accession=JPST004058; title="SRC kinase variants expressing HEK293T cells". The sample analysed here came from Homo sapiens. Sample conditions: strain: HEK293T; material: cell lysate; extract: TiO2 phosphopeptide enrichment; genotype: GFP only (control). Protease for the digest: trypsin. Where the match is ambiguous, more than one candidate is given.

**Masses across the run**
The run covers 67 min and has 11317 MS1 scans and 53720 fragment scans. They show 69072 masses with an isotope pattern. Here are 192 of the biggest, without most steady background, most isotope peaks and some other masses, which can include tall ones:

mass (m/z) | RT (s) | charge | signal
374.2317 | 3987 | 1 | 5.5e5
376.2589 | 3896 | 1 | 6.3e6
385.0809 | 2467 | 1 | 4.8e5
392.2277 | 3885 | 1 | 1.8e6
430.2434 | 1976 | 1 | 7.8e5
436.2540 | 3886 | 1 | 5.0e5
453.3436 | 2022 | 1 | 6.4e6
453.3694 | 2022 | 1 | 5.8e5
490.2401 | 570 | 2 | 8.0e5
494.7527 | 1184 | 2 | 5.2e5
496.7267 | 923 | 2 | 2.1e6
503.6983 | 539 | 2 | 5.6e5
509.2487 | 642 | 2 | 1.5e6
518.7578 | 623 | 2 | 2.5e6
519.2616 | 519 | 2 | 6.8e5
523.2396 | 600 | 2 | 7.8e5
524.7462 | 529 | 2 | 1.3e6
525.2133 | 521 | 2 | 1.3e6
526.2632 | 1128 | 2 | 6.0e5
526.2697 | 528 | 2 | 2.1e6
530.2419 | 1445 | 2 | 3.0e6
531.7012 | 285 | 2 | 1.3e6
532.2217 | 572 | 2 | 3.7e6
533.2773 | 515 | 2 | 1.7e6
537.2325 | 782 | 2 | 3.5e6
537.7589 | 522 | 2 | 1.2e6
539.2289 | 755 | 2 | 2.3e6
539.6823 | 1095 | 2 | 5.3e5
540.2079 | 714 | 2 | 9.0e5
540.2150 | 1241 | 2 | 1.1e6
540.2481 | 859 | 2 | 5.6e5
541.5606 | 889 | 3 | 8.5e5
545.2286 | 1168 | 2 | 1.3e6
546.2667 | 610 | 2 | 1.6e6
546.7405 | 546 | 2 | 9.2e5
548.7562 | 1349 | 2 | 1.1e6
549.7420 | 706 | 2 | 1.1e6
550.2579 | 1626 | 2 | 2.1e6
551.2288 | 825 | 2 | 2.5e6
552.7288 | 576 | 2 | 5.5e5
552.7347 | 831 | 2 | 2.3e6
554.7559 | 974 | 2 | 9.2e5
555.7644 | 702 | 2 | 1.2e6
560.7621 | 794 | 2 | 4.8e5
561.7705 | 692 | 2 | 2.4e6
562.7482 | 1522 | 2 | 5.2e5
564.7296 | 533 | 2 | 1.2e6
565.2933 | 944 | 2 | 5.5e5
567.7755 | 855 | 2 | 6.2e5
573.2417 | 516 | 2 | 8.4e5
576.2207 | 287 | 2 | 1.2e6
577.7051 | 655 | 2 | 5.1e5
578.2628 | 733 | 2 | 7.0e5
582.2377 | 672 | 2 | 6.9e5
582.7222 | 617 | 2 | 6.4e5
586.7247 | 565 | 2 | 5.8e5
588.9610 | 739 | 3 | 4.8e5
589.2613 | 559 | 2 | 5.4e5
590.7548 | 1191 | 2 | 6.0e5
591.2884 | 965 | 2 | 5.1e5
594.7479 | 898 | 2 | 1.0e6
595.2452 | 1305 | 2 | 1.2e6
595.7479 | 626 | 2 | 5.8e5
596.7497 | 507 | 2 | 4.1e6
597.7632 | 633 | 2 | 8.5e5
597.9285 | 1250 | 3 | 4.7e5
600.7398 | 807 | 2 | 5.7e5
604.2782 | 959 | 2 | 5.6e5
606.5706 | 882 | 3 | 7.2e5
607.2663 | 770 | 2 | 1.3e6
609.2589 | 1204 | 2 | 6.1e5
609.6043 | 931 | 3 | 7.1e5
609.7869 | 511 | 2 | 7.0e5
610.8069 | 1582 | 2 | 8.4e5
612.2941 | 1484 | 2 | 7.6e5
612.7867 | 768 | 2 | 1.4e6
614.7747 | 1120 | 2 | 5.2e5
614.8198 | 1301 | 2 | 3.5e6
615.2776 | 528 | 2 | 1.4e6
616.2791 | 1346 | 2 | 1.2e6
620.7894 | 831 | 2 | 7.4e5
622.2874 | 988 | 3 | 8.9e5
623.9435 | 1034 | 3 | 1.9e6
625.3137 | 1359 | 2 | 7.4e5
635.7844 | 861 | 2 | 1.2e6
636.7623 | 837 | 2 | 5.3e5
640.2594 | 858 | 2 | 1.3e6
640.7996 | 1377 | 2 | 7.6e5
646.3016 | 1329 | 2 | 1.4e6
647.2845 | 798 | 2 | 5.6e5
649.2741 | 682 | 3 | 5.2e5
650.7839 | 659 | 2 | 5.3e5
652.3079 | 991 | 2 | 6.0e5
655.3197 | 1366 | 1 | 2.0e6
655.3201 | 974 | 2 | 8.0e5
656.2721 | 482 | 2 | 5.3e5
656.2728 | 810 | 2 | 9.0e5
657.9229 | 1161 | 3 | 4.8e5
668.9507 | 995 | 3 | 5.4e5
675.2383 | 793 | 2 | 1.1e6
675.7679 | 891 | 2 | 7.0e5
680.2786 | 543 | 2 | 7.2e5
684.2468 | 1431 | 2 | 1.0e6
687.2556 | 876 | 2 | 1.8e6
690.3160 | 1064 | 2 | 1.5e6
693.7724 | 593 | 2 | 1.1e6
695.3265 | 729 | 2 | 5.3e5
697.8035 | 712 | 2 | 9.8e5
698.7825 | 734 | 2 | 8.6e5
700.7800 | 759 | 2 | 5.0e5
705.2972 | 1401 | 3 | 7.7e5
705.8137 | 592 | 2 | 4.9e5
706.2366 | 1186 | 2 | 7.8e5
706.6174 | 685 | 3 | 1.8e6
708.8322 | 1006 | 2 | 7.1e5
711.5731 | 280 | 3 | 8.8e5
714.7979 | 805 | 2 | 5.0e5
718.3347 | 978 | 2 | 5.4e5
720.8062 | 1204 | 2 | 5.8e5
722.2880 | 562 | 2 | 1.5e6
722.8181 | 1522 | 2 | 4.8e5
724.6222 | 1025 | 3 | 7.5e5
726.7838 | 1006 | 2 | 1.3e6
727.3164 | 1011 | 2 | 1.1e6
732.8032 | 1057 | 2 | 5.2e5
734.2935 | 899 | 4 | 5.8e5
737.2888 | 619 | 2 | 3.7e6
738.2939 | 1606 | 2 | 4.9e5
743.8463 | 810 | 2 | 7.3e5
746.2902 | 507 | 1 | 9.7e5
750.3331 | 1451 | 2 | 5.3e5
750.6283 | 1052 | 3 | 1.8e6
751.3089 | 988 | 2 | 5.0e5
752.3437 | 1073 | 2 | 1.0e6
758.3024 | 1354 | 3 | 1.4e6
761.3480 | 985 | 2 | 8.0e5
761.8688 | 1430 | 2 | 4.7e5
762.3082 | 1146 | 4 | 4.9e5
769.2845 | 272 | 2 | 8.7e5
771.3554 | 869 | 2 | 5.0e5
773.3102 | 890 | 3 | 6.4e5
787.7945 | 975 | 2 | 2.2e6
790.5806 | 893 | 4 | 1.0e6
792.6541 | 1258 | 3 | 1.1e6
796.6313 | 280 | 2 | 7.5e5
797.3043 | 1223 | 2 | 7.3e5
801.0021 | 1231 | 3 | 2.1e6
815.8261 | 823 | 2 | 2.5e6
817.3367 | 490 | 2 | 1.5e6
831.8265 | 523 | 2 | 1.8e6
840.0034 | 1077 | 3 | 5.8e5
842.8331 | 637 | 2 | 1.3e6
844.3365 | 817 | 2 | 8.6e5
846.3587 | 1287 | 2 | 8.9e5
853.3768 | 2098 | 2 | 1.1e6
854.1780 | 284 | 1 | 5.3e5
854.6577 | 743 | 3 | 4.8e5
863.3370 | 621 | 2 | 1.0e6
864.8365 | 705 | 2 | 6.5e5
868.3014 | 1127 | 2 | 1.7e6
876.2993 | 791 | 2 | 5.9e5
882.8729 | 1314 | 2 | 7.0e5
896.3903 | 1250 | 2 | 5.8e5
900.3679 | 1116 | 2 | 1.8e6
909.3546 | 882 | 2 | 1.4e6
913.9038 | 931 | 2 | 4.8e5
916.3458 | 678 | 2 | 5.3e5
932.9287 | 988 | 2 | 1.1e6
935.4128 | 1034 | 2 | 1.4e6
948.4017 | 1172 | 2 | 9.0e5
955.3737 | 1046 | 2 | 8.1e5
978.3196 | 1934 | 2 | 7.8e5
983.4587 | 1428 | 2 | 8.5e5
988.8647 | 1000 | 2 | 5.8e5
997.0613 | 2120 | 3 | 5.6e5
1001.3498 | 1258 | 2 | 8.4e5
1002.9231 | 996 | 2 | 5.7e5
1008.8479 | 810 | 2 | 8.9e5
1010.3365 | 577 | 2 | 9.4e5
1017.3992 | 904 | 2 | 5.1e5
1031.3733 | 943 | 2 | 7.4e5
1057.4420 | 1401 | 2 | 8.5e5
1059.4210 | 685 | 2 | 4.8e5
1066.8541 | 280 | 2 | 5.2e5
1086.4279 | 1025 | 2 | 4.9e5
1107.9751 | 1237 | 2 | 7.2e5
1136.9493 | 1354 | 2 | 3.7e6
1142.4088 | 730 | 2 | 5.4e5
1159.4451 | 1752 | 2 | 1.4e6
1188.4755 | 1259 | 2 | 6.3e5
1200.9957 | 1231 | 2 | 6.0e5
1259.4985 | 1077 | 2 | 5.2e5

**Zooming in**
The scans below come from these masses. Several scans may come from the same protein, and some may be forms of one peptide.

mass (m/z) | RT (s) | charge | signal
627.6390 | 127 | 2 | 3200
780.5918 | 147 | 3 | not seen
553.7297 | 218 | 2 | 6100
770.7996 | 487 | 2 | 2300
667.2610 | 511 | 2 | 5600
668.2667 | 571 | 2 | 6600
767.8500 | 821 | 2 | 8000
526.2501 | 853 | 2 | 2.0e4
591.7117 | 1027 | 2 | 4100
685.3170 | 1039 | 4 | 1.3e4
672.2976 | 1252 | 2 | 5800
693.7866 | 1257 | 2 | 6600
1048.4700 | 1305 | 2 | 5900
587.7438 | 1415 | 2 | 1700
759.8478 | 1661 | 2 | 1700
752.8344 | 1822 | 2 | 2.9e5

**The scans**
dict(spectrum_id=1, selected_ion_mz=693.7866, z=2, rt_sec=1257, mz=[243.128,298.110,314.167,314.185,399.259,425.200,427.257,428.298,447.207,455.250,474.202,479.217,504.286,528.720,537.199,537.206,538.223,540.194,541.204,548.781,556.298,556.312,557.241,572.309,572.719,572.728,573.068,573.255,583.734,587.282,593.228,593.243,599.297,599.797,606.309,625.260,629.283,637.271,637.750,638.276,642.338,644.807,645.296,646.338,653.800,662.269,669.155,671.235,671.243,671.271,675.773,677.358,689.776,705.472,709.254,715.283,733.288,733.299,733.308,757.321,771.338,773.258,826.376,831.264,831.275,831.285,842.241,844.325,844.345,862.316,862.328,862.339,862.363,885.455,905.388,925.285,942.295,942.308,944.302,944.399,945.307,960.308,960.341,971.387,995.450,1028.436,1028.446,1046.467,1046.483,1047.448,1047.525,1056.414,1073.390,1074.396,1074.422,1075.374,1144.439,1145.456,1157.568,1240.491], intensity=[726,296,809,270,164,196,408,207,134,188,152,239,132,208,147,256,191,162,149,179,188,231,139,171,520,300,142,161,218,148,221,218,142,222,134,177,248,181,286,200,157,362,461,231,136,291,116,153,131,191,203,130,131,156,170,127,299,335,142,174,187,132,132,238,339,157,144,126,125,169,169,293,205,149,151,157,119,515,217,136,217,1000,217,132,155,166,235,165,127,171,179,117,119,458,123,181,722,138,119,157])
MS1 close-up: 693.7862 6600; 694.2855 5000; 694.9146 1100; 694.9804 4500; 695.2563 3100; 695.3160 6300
Matched peaks: b3+ at 314.167; a4+ at 399.259; b4+ at 427.257; int(ALEC(cam)) at 474.202; y8++ at 537.199; b5+ at 556.298; y9++ at 572.719; y5-H3PO4+ at 573.255; prec-H3PO4++ at 644.807; y5+ at 671.243; y6-H3PO4+ at 733.288; y6+ at 831.275; y7-H3PO4+ at 862.339; y7-H2O+ at 942.308; y7+ at 960.308; y9-H3PO4+ at 1046.467; y8+ at 1073.390; y9+ at 1144.439
Potential peptides: {"LEALEC(cam)S(ph)NNEK": "99%"}

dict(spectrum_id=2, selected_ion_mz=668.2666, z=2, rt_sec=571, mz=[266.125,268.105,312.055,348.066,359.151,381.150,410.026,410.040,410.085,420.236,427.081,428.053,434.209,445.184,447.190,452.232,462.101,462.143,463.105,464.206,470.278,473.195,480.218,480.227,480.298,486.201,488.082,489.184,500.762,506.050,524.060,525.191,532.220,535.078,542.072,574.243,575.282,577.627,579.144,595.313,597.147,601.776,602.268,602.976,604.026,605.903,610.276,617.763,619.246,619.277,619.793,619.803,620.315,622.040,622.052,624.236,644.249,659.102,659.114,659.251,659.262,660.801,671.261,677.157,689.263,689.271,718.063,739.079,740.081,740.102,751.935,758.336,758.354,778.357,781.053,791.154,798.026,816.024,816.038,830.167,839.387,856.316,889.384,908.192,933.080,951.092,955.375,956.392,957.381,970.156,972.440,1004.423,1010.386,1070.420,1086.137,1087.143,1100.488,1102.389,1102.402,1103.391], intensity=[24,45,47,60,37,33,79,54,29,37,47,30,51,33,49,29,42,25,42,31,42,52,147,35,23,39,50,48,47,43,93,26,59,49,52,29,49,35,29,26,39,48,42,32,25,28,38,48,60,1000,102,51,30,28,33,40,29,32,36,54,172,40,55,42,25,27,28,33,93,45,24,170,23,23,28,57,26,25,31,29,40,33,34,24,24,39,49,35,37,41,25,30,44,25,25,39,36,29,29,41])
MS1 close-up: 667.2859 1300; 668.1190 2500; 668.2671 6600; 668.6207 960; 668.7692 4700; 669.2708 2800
Matched peaks: b2+ at 266.125; b3+ at 381.150; y4+ at 464.206; b4+ at 480.218; y5-H2O+ at 574.243; prec-H3PO4++ at 619.277; prec-H2O++ at 659.262; y7-H3PO4+ at 758.336; y7+ at 856.316; b8-H3PO4+ at 889.384; y8+ at 955.375; y9-H3PO4+ at 972.440; b9-H3PO4+ at 1004.423; y9+ at 1070.420; y10-H3PO4+ at 1100.488; b9+ at 1102.389
Potential peptides: {"HQDVPS(ph)QDDSK": "90%", "HQDVPSQDDS(ph)K": "5%"}

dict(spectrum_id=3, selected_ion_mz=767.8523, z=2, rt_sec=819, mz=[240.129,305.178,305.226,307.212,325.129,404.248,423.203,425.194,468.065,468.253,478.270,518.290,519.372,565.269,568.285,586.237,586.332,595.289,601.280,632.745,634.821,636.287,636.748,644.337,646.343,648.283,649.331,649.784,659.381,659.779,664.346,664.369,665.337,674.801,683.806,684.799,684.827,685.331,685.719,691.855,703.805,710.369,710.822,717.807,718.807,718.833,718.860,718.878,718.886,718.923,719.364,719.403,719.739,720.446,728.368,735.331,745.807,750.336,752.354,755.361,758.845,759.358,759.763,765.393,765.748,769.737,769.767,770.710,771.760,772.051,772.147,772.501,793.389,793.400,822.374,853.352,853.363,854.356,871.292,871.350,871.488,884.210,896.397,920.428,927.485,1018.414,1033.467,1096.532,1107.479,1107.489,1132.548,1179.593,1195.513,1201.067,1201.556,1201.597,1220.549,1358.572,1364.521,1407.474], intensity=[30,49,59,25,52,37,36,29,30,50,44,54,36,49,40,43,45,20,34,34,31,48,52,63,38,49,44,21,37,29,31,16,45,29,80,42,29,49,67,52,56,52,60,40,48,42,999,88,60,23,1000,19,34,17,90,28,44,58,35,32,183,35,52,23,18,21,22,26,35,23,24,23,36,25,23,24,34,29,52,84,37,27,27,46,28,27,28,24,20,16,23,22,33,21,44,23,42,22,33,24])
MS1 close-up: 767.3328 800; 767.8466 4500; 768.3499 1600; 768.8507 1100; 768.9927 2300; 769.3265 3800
Matched peaks: nothing assigned
Potential peptides: no peptide assigned

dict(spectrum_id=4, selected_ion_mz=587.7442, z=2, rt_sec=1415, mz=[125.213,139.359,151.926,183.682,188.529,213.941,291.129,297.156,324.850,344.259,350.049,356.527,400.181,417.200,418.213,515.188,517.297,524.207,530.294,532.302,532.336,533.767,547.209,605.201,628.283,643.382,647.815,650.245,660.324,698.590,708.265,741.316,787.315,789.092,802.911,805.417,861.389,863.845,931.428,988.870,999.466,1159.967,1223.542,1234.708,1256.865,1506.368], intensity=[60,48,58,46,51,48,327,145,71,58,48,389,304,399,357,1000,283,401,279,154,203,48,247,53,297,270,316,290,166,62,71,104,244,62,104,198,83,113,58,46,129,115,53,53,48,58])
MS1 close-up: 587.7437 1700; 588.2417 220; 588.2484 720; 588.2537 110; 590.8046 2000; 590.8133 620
Matched peaks: y5+ at 515.188; y6-H3PO4+ at 530.294; b5+ at 547.209; y7-H3PO4+ at 643.382; b9+ at 861.389
Potential peptides: {"SDAC(cam)LLGSGS(ph)K": "75%", "SDAC(cam)LLGS(ph)GSK": "10%"}

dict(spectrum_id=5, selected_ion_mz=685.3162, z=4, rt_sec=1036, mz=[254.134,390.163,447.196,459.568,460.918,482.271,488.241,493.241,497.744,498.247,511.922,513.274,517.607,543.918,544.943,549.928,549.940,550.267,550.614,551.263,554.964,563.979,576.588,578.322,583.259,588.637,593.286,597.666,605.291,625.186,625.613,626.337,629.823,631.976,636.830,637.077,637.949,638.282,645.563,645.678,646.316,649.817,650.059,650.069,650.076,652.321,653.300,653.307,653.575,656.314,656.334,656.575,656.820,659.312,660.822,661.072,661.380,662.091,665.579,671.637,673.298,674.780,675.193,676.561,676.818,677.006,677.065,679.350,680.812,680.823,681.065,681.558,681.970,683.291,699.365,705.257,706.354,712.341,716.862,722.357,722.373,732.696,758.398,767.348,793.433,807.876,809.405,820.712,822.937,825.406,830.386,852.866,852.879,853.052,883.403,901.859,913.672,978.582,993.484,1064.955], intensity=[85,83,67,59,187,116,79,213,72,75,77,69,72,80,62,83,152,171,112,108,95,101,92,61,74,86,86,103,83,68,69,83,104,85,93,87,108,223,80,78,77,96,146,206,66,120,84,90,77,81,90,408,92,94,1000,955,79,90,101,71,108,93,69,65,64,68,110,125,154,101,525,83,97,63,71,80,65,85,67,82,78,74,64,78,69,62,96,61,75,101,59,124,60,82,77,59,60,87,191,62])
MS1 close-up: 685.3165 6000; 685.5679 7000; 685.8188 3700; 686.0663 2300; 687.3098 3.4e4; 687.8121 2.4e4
Matched peaks: b4+ at 482.271; y11-H2O++ at 488.241; b12+++ at 493.241; y6+ at 578.322; prec-H3PO4++++ at 660.822; prec-H3PO4++++ iso1 at 661.072; b6-H3PO4+ at 679.350; prec-H2O++++ at 680.812; prec-NH3++++ at 681.065; y8+ at 722.373; y9+ at 809.405; y11+ at 993.484; y20++ at 1064.955
Potential peptides: {"ERPVQS(ph)LKTSRDTS(ph)PSSGSAVSSSK": "25%", "ERPVQSLKTS(ph)RDTS(ph)PSSGSAVSSSK": "15%", "ERPVQSLKTSRDT(ph)S(ph)PSSGSAVSSSK": "10%", "ERPVQSLKT(ph)SRDTS(ph)PSSGSAVSSSK": "10%"}

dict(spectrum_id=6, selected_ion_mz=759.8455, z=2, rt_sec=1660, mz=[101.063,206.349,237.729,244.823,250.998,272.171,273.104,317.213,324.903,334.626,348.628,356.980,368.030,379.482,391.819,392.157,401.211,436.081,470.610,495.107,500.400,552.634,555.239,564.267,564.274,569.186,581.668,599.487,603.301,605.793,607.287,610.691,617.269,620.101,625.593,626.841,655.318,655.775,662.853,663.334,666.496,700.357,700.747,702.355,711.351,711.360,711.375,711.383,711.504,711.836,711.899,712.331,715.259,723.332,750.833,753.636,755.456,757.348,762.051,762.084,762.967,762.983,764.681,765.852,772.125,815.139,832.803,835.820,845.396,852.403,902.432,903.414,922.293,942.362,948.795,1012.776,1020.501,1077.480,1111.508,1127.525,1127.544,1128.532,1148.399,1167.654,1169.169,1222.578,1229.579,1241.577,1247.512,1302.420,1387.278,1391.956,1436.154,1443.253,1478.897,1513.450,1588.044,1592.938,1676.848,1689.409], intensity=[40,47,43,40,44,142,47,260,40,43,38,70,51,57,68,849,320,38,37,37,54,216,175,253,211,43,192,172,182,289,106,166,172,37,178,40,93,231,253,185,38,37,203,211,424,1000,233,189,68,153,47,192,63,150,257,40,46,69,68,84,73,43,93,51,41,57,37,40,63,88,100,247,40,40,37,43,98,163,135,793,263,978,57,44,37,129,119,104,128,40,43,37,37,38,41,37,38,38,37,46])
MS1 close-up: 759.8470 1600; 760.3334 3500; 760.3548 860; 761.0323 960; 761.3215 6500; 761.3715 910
Matched peaks: y2+ at 272.171; b3+ at 392.157; y3+ at 401.211; y10++ at 564.267; y11-H3PO4++ at 605.793; b5+ at 617.269; prec-H2O++ at 750.833; y7+ at 845.396; b10-H3PO4+ at 1020.501; y10+ at 1127.525; y10+ iso1 at 1128.532; b11+ at 1247.512
Potential peptides: {"PLT(ph)PQGDELSEPR": "95%"}

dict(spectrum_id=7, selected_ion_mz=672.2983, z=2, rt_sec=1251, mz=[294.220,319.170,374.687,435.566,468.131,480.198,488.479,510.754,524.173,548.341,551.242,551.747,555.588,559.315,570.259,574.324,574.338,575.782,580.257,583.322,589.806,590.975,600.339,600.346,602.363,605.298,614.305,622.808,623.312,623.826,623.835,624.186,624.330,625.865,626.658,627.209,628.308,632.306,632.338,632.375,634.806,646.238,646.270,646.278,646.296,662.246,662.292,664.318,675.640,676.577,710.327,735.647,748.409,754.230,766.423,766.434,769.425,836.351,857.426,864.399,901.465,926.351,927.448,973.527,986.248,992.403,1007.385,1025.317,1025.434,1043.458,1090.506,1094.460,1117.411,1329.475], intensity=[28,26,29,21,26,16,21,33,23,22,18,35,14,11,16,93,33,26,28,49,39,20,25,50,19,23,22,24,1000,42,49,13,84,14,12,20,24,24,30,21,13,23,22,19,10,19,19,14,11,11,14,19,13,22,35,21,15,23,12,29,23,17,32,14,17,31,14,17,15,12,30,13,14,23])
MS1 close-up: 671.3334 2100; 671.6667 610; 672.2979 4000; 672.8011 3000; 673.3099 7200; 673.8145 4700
Matched peaks: y3+ at 319.170; b4+ at 480.198; y9++ at 510.754; y6-NH3+ at 583.322; y6+ at 600.346; prec-H3PO4++ at 623.312; b6-H3PO4+ at 646.270; y8-H3PO4+ at 766.423; y8+ at 864.399; b9-H3PO4+ at 927.448; b9+ at 1025.434; b10-H2O+ at 1094.460
Potential peptides: {"S(ph)VGRPS(ph)PLASGR": "90%"}

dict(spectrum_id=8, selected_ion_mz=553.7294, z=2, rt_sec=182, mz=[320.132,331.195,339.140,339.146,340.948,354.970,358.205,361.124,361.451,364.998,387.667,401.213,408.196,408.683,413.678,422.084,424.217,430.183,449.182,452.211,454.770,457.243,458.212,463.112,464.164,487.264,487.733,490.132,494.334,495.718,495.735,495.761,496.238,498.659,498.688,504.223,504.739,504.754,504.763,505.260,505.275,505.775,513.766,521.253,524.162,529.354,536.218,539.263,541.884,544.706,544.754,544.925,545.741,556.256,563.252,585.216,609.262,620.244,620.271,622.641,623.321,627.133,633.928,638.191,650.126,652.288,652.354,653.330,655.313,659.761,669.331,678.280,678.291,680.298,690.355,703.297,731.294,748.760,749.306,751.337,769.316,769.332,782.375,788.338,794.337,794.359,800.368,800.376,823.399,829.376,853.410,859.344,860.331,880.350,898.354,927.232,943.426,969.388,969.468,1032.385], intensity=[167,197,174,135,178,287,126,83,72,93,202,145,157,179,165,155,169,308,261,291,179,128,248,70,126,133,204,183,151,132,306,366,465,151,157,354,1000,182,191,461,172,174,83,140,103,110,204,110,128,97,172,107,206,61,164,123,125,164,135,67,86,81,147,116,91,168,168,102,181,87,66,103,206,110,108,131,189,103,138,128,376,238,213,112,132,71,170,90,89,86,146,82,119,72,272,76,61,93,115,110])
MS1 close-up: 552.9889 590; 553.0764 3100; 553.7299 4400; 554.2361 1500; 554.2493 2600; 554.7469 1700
Matched peaks: b3-H2O+ at 320.132; y3+ at 331.195; b5-H2O+ at 504.223; prec-H3PO4++ at 504.739; y5+ at 585.216; b6+ at 609.262; b7-H3PO4+ at 678.280; y7+ at 769.316; y8-H3PO4+ at 800.376; y8-H2O+ at 880.350; y8+ at 898.354; y9+ at 969.388
Potential peptides: {"HAEPSSS(ph)PSK": "75%", "HAEPS(ph)SSPSK": "15%"}

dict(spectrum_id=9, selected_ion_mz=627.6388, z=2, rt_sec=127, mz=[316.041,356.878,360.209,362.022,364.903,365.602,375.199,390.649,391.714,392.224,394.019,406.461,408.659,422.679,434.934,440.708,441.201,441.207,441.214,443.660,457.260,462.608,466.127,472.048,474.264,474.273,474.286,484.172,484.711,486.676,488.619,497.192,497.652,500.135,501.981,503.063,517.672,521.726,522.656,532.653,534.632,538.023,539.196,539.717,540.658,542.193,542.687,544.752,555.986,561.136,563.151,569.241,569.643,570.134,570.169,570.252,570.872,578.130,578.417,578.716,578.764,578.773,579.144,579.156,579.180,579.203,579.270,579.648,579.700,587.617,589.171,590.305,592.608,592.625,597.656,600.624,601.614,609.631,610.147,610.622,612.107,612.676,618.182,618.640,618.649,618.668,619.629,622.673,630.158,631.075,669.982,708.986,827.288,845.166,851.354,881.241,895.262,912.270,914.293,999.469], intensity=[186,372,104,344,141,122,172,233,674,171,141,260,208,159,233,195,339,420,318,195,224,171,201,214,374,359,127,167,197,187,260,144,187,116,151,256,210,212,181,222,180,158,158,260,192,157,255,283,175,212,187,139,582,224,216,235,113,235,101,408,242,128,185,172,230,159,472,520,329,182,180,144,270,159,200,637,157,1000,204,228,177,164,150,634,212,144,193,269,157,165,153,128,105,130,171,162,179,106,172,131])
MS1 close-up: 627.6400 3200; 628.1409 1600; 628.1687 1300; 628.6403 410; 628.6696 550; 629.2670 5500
Matched peaks: nothing assigned
Potential peptides: unidentified

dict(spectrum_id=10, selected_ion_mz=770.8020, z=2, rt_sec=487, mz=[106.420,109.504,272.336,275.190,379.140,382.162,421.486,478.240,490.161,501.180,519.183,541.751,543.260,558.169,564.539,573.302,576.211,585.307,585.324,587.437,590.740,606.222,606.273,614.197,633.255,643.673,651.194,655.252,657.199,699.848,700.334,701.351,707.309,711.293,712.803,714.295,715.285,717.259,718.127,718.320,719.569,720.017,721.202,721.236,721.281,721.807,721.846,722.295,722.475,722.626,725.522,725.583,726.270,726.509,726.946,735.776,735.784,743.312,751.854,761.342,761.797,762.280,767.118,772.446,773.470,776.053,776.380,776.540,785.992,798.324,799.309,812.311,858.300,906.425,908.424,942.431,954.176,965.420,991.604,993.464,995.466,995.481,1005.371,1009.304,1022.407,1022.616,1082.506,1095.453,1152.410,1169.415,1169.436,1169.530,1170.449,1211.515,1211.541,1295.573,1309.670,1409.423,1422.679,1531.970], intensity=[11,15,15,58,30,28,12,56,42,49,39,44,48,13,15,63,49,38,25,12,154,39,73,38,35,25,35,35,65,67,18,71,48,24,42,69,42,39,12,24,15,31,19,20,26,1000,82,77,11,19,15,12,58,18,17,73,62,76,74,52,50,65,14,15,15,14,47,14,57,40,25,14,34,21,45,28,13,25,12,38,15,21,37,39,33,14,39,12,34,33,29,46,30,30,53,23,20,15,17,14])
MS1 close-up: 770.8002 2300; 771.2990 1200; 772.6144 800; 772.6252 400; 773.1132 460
Matched peaks: b5-H2O+ at 501.180; b5+ at 519.183; y10-H3PO4++ at 541.751; y5-H3PO4+ at 585.307; y10++ at 590.740; b6+ at 606.222; y11-H3PO4++ at 606.273; y11++ at 655.252; y6-H3PO4+ at 700.334; prec-H3PO4++ at 721.807; y12-H2O++ at 726.270; prec-H2O++ at 761.797; prec-NH3++ at 762.280; y6+ at 798.324; b8+ at 858.300; y9-H3PO4+ at 995.466; y8-NH3+ at 1005.371; y8+ at 1022.407; y10-H3PO4+ at 1082.506; b11-H3PO4+ at 1169.436; b11-H3PO4+ iso1 at 1170.449; y11-H3PO4+ at 1211.541
Potential peptides: {"AC(cam)ESASHDNQS(ph)VR": "99%"}

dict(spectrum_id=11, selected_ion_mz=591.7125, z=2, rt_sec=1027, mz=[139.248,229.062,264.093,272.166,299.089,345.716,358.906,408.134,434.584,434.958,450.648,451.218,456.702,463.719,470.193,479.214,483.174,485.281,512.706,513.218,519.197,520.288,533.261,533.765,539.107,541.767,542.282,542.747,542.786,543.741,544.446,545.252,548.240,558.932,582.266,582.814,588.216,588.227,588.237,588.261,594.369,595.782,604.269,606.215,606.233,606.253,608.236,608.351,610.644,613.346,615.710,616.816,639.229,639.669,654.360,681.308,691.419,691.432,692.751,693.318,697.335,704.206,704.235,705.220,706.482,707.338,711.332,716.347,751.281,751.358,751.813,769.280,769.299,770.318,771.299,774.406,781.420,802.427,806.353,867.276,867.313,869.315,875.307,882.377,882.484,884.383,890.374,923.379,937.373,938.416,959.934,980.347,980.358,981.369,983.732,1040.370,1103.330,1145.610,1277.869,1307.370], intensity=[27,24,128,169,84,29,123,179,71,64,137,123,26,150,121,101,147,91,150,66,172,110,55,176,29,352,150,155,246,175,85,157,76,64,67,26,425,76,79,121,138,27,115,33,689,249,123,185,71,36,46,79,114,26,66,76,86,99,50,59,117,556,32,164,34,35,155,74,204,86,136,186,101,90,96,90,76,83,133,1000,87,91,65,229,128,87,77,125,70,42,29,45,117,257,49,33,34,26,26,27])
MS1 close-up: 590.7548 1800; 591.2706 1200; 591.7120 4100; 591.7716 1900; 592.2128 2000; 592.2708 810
Matched peaks: a4+ at 451.218; b4+ at 479.214; y4-H3PO4+ at 519.197; b5-H2O+ at 548.240; y5-H3PO4+ at 606.233; y5+ at 704.206; y6-H3PO4+ at 769.299; y6+ at 867.276; y7-H3PO4+ at 882.377; y7+ at 980.358
Potential peptides: {"SDLYSS(ph)C(cam)DR": "95%"}

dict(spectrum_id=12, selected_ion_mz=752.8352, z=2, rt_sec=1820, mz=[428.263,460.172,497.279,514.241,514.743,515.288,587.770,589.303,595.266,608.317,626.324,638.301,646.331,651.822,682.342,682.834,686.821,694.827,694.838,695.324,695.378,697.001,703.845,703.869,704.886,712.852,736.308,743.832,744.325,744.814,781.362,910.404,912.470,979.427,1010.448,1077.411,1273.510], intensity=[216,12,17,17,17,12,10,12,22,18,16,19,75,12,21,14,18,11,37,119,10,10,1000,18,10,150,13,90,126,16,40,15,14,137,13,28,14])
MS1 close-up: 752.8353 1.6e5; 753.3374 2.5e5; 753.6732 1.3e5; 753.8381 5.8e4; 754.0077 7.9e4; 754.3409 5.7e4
Matched peaks: y4+ at 428.263; y5-H3PO4+ at 497.279; y8++ at 514.241; y8++ iso1 at 514.743; y9++ at 587.770; y10-H3PO4++ at 589.303; y5+ at 595.266; y6-H3PO4+ at 626.324; y10++ at 638.301; y11-H3PO4++ at 646.331; y11++ at 695.324; prec-H3PO4++ at 703.845; prec-H2O++ at 743.832; prec-NH3++ at 744.325; b6+ at 781.362; b7+ at 910.404; b8-H3PO4+ at 979.427; y8-NH3+ at 1010.448; b8+ at 1077.411; b10+ at 1273.510
Potential peptides: {"DNTFFRES(ph)PVGR": "99%"}

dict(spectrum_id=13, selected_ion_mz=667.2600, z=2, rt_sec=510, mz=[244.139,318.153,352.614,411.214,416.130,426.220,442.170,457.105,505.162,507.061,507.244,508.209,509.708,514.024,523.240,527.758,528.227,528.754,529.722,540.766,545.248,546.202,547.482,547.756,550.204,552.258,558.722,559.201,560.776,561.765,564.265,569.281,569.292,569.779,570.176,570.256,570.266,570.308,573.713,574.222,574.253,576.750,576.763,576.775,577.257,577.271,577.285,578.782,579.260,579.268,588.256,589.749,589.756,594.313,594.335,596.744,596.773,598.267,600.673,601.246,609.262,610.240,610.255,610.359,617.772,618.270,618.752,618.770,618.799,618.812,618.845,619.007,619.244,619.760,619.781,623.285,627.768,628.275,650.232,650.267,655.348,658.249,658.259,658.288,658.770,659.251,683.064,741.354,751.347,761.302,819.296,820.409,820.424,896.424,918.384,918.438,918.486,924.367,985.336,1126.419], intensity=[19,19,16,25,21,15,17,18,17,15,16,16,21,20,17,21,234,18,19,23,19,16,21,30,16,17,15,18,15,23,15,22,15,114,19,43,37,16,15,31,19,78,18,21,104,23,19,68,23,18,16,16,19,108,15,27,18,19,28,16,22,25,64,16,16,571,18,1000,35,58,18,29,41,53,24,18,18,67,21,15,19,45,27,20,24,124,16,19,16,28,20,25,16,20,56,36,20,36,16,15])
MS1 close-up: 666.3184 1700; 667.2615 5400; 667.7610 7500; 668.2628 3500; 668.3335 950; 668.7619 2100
Matched peaks: y2-H2O+ at 244.139; b3-H3PO4+ at 318.153; b3+ at 416.130; y10-H3PO4++ at 527.758; y9++ at 528.227; y10++ at 576.750; y10++ iso1 at 577.257; prec-H3PO4++ at 618.270; prec-H2O++ at 658.249; y8-H3PO4+ at 820.409; y8+ at 918.384; b8+ at 985.336
Potential peptides: {"T(ph)PHPS(ph)PAHSSR": "60%", "T(ph)PHPSPAHSS(ph)R": "20%", "T(ph)PHPSPAHS(ph)SR": "10%"}

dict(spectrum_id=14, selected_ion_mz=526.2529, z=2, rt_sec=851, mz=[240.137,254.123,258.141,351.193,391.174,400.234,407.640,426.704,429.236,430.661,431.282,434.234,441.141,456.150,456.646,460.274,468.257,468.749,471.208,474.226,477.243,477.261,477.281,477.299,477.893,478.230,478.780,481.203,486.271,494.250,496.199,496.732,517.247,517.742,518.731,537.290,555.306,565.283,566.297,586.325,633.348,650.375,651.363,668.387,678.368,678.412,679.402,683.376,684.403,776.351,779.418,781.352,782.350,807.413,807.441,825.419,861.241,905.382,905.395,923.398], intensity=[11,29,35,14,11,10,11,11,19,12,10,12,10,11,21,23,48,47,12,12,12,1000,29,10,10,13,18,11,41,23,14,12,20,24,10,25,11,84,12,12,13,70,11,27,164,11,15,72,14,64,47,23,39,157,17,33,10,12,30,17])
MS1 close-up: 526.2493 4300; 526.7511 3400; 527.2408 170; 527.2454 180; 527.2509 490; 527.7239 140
Matched peaks: b2-NH3+ at 254.123; y2-H2O+ at 258.141; y7++ at 391.174; y4+ at 460.274; prec-H3PO4++ at 477.261; b5-H3PO4+ at 494.250; prec-H2O++ at 517.247; prec-NH3++ at 517.742; b6-H3PO4+ at 565.283; y6-H3PO4+ at 586.325; b7-H3PO4+ at 678.368; y7-H3PO4+ at 683.376; b7+ at 776.351; y7+ at 781.352; b8-H3PO4+ at 807.413; b8+ at 905.382
Potential peptides: {"NRPGS(ph)ALEK": "99%"}

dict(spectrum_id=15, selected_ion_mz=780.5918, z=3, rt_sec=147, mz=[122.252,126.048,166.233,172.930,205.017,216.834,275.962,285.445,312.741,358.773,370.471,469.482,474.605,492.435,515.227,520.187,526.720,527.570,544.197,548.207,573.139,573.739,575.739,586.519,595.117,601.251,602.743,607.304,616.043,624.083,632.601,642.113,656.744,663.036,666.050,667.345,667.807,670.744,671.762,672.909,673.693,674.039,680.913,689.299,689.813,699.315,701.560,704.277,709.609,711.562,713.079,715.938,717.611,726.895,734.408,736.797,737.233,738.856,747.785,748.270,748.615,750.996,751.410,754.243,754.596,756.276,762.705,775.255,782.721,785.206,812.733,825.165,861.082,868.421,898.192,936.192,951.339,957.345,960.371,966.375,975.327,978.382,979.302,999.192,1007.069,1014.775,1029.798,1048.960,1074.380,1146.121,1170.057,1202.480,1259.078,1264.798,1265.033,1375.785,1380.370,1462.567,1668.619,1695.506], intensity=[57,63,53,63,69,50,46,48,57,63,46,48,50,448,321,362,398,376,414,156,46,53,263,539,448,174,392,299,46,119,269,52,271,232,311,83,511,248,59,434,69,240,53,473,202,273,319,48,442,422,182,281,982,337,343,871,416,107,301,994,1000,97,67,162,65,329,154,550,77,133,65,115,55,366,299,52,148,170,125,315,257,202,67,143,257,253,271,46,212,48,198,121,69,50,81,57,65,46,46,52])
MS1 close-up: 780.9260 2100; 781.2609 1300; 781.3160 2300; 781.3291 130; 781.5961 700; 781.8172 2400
Matched peaks: nothing assigned
Potential peptides: unidentified

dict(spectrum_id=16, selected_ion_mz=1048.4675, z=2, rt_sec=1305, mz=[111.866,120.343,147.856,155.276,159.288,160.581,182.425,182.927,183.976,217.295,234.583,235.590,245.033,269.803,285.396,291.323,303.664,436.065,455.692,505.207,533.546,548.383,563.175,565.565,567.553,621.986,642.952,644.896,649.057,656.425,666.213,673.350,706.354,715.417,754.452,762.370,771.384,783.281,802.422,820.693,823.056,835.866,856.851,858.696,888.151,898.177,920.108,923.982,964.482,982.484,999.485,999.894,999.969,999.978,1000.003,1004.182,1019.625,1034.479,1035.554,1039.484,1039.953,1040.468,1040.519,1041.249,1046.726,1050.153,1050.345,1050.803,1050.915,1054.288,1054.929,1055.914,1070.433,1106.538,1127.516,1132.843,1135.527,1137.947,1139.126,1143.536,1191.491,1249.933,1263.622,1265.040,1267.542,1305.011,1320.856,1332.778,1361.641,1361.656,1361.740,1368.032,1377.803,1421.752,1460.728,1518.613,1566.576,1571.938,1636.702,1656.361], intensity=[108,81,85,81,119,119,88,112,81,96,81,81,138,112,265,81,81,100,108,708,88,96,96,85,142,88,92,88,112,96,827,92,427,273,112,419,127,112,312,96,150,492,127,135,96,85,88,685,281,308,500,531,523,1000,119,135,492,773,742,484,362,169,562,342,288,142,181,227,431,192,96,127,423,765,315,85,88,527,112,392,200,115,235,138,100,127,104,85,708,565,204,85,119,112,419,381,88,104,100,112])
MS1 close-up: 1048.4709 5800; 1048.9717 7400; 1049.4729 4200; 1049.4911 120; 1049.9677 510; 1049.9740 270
Matched peaks: y8+ at 762.370; b11-H3PO4+ at 964.482; prec-H3PO4++ at 999.485; prec-H3PO4++ iso1 at 999.978; y11+ at 1034.479; prec-NH3++ at 1039.953
Potential peptides: {"S(ph)PGALETPSAAGSQGNTASQGK": "60%"}

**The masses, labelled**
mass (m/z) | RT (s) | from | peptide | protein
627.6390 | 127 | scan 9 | not assigned | -
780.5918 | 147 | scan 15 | not assigned | -
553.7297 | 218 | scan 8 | HAEPSSS(ph)PSK (site uncertain) | USP6NL
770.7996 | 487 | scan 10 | AC(cam)ESASHDNQS(ph)VR | TRMT10A
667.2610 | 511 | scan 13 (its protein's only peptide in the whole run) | T(ph)PHPS(ph)PAHSSR (site uncertain) | RIPOR1 (rests on one peptide)
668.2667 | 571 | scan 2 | HQDVPS(ph)QDDSK (site uncertain) | AASDHPPT
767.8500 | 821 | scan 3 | not assigned | -
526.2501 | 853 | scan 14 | NRPGS(ph)ALEK | UQCRC1
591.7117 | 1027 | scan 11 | SDLYSS(ph)C(cam)DR | RBMXL1
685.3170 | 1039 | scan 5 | ERPVQS(ph)LKTSRDTS(ph)PSSGSAVSSSK (only a guess) | PPHLN1, if the peptide is right
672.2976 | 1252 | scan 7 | S(ph)VGRPS(ph)PLASGR | USP6NL
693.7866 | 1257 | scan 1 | LEALEC(cam)S(ph)NNEK | ATAD2B
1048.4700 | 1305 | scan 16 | S(ph)PGALETPSAAGSQGNTASQGK (uncertain) | PALM2AKAP2, if the peptide is right
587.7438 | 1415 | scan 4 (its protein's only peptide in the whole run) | SDAC(cam)LLGSGS(ph)K (site uncertain) | TBC1D12 (rests on one peptide)
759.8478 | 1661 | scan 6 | PLT(ph)PQGDELSEPR | USP32
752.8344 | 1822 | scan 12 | DNTFFRES(ph)PVGR | PPHLN1

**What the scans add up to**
- Scans 7 and 8: 2 peptides of USP6 N-terminal-like protein (USP6NL, Q92738). These scans cover residues 391-402 and 589-598 of its 828 residues.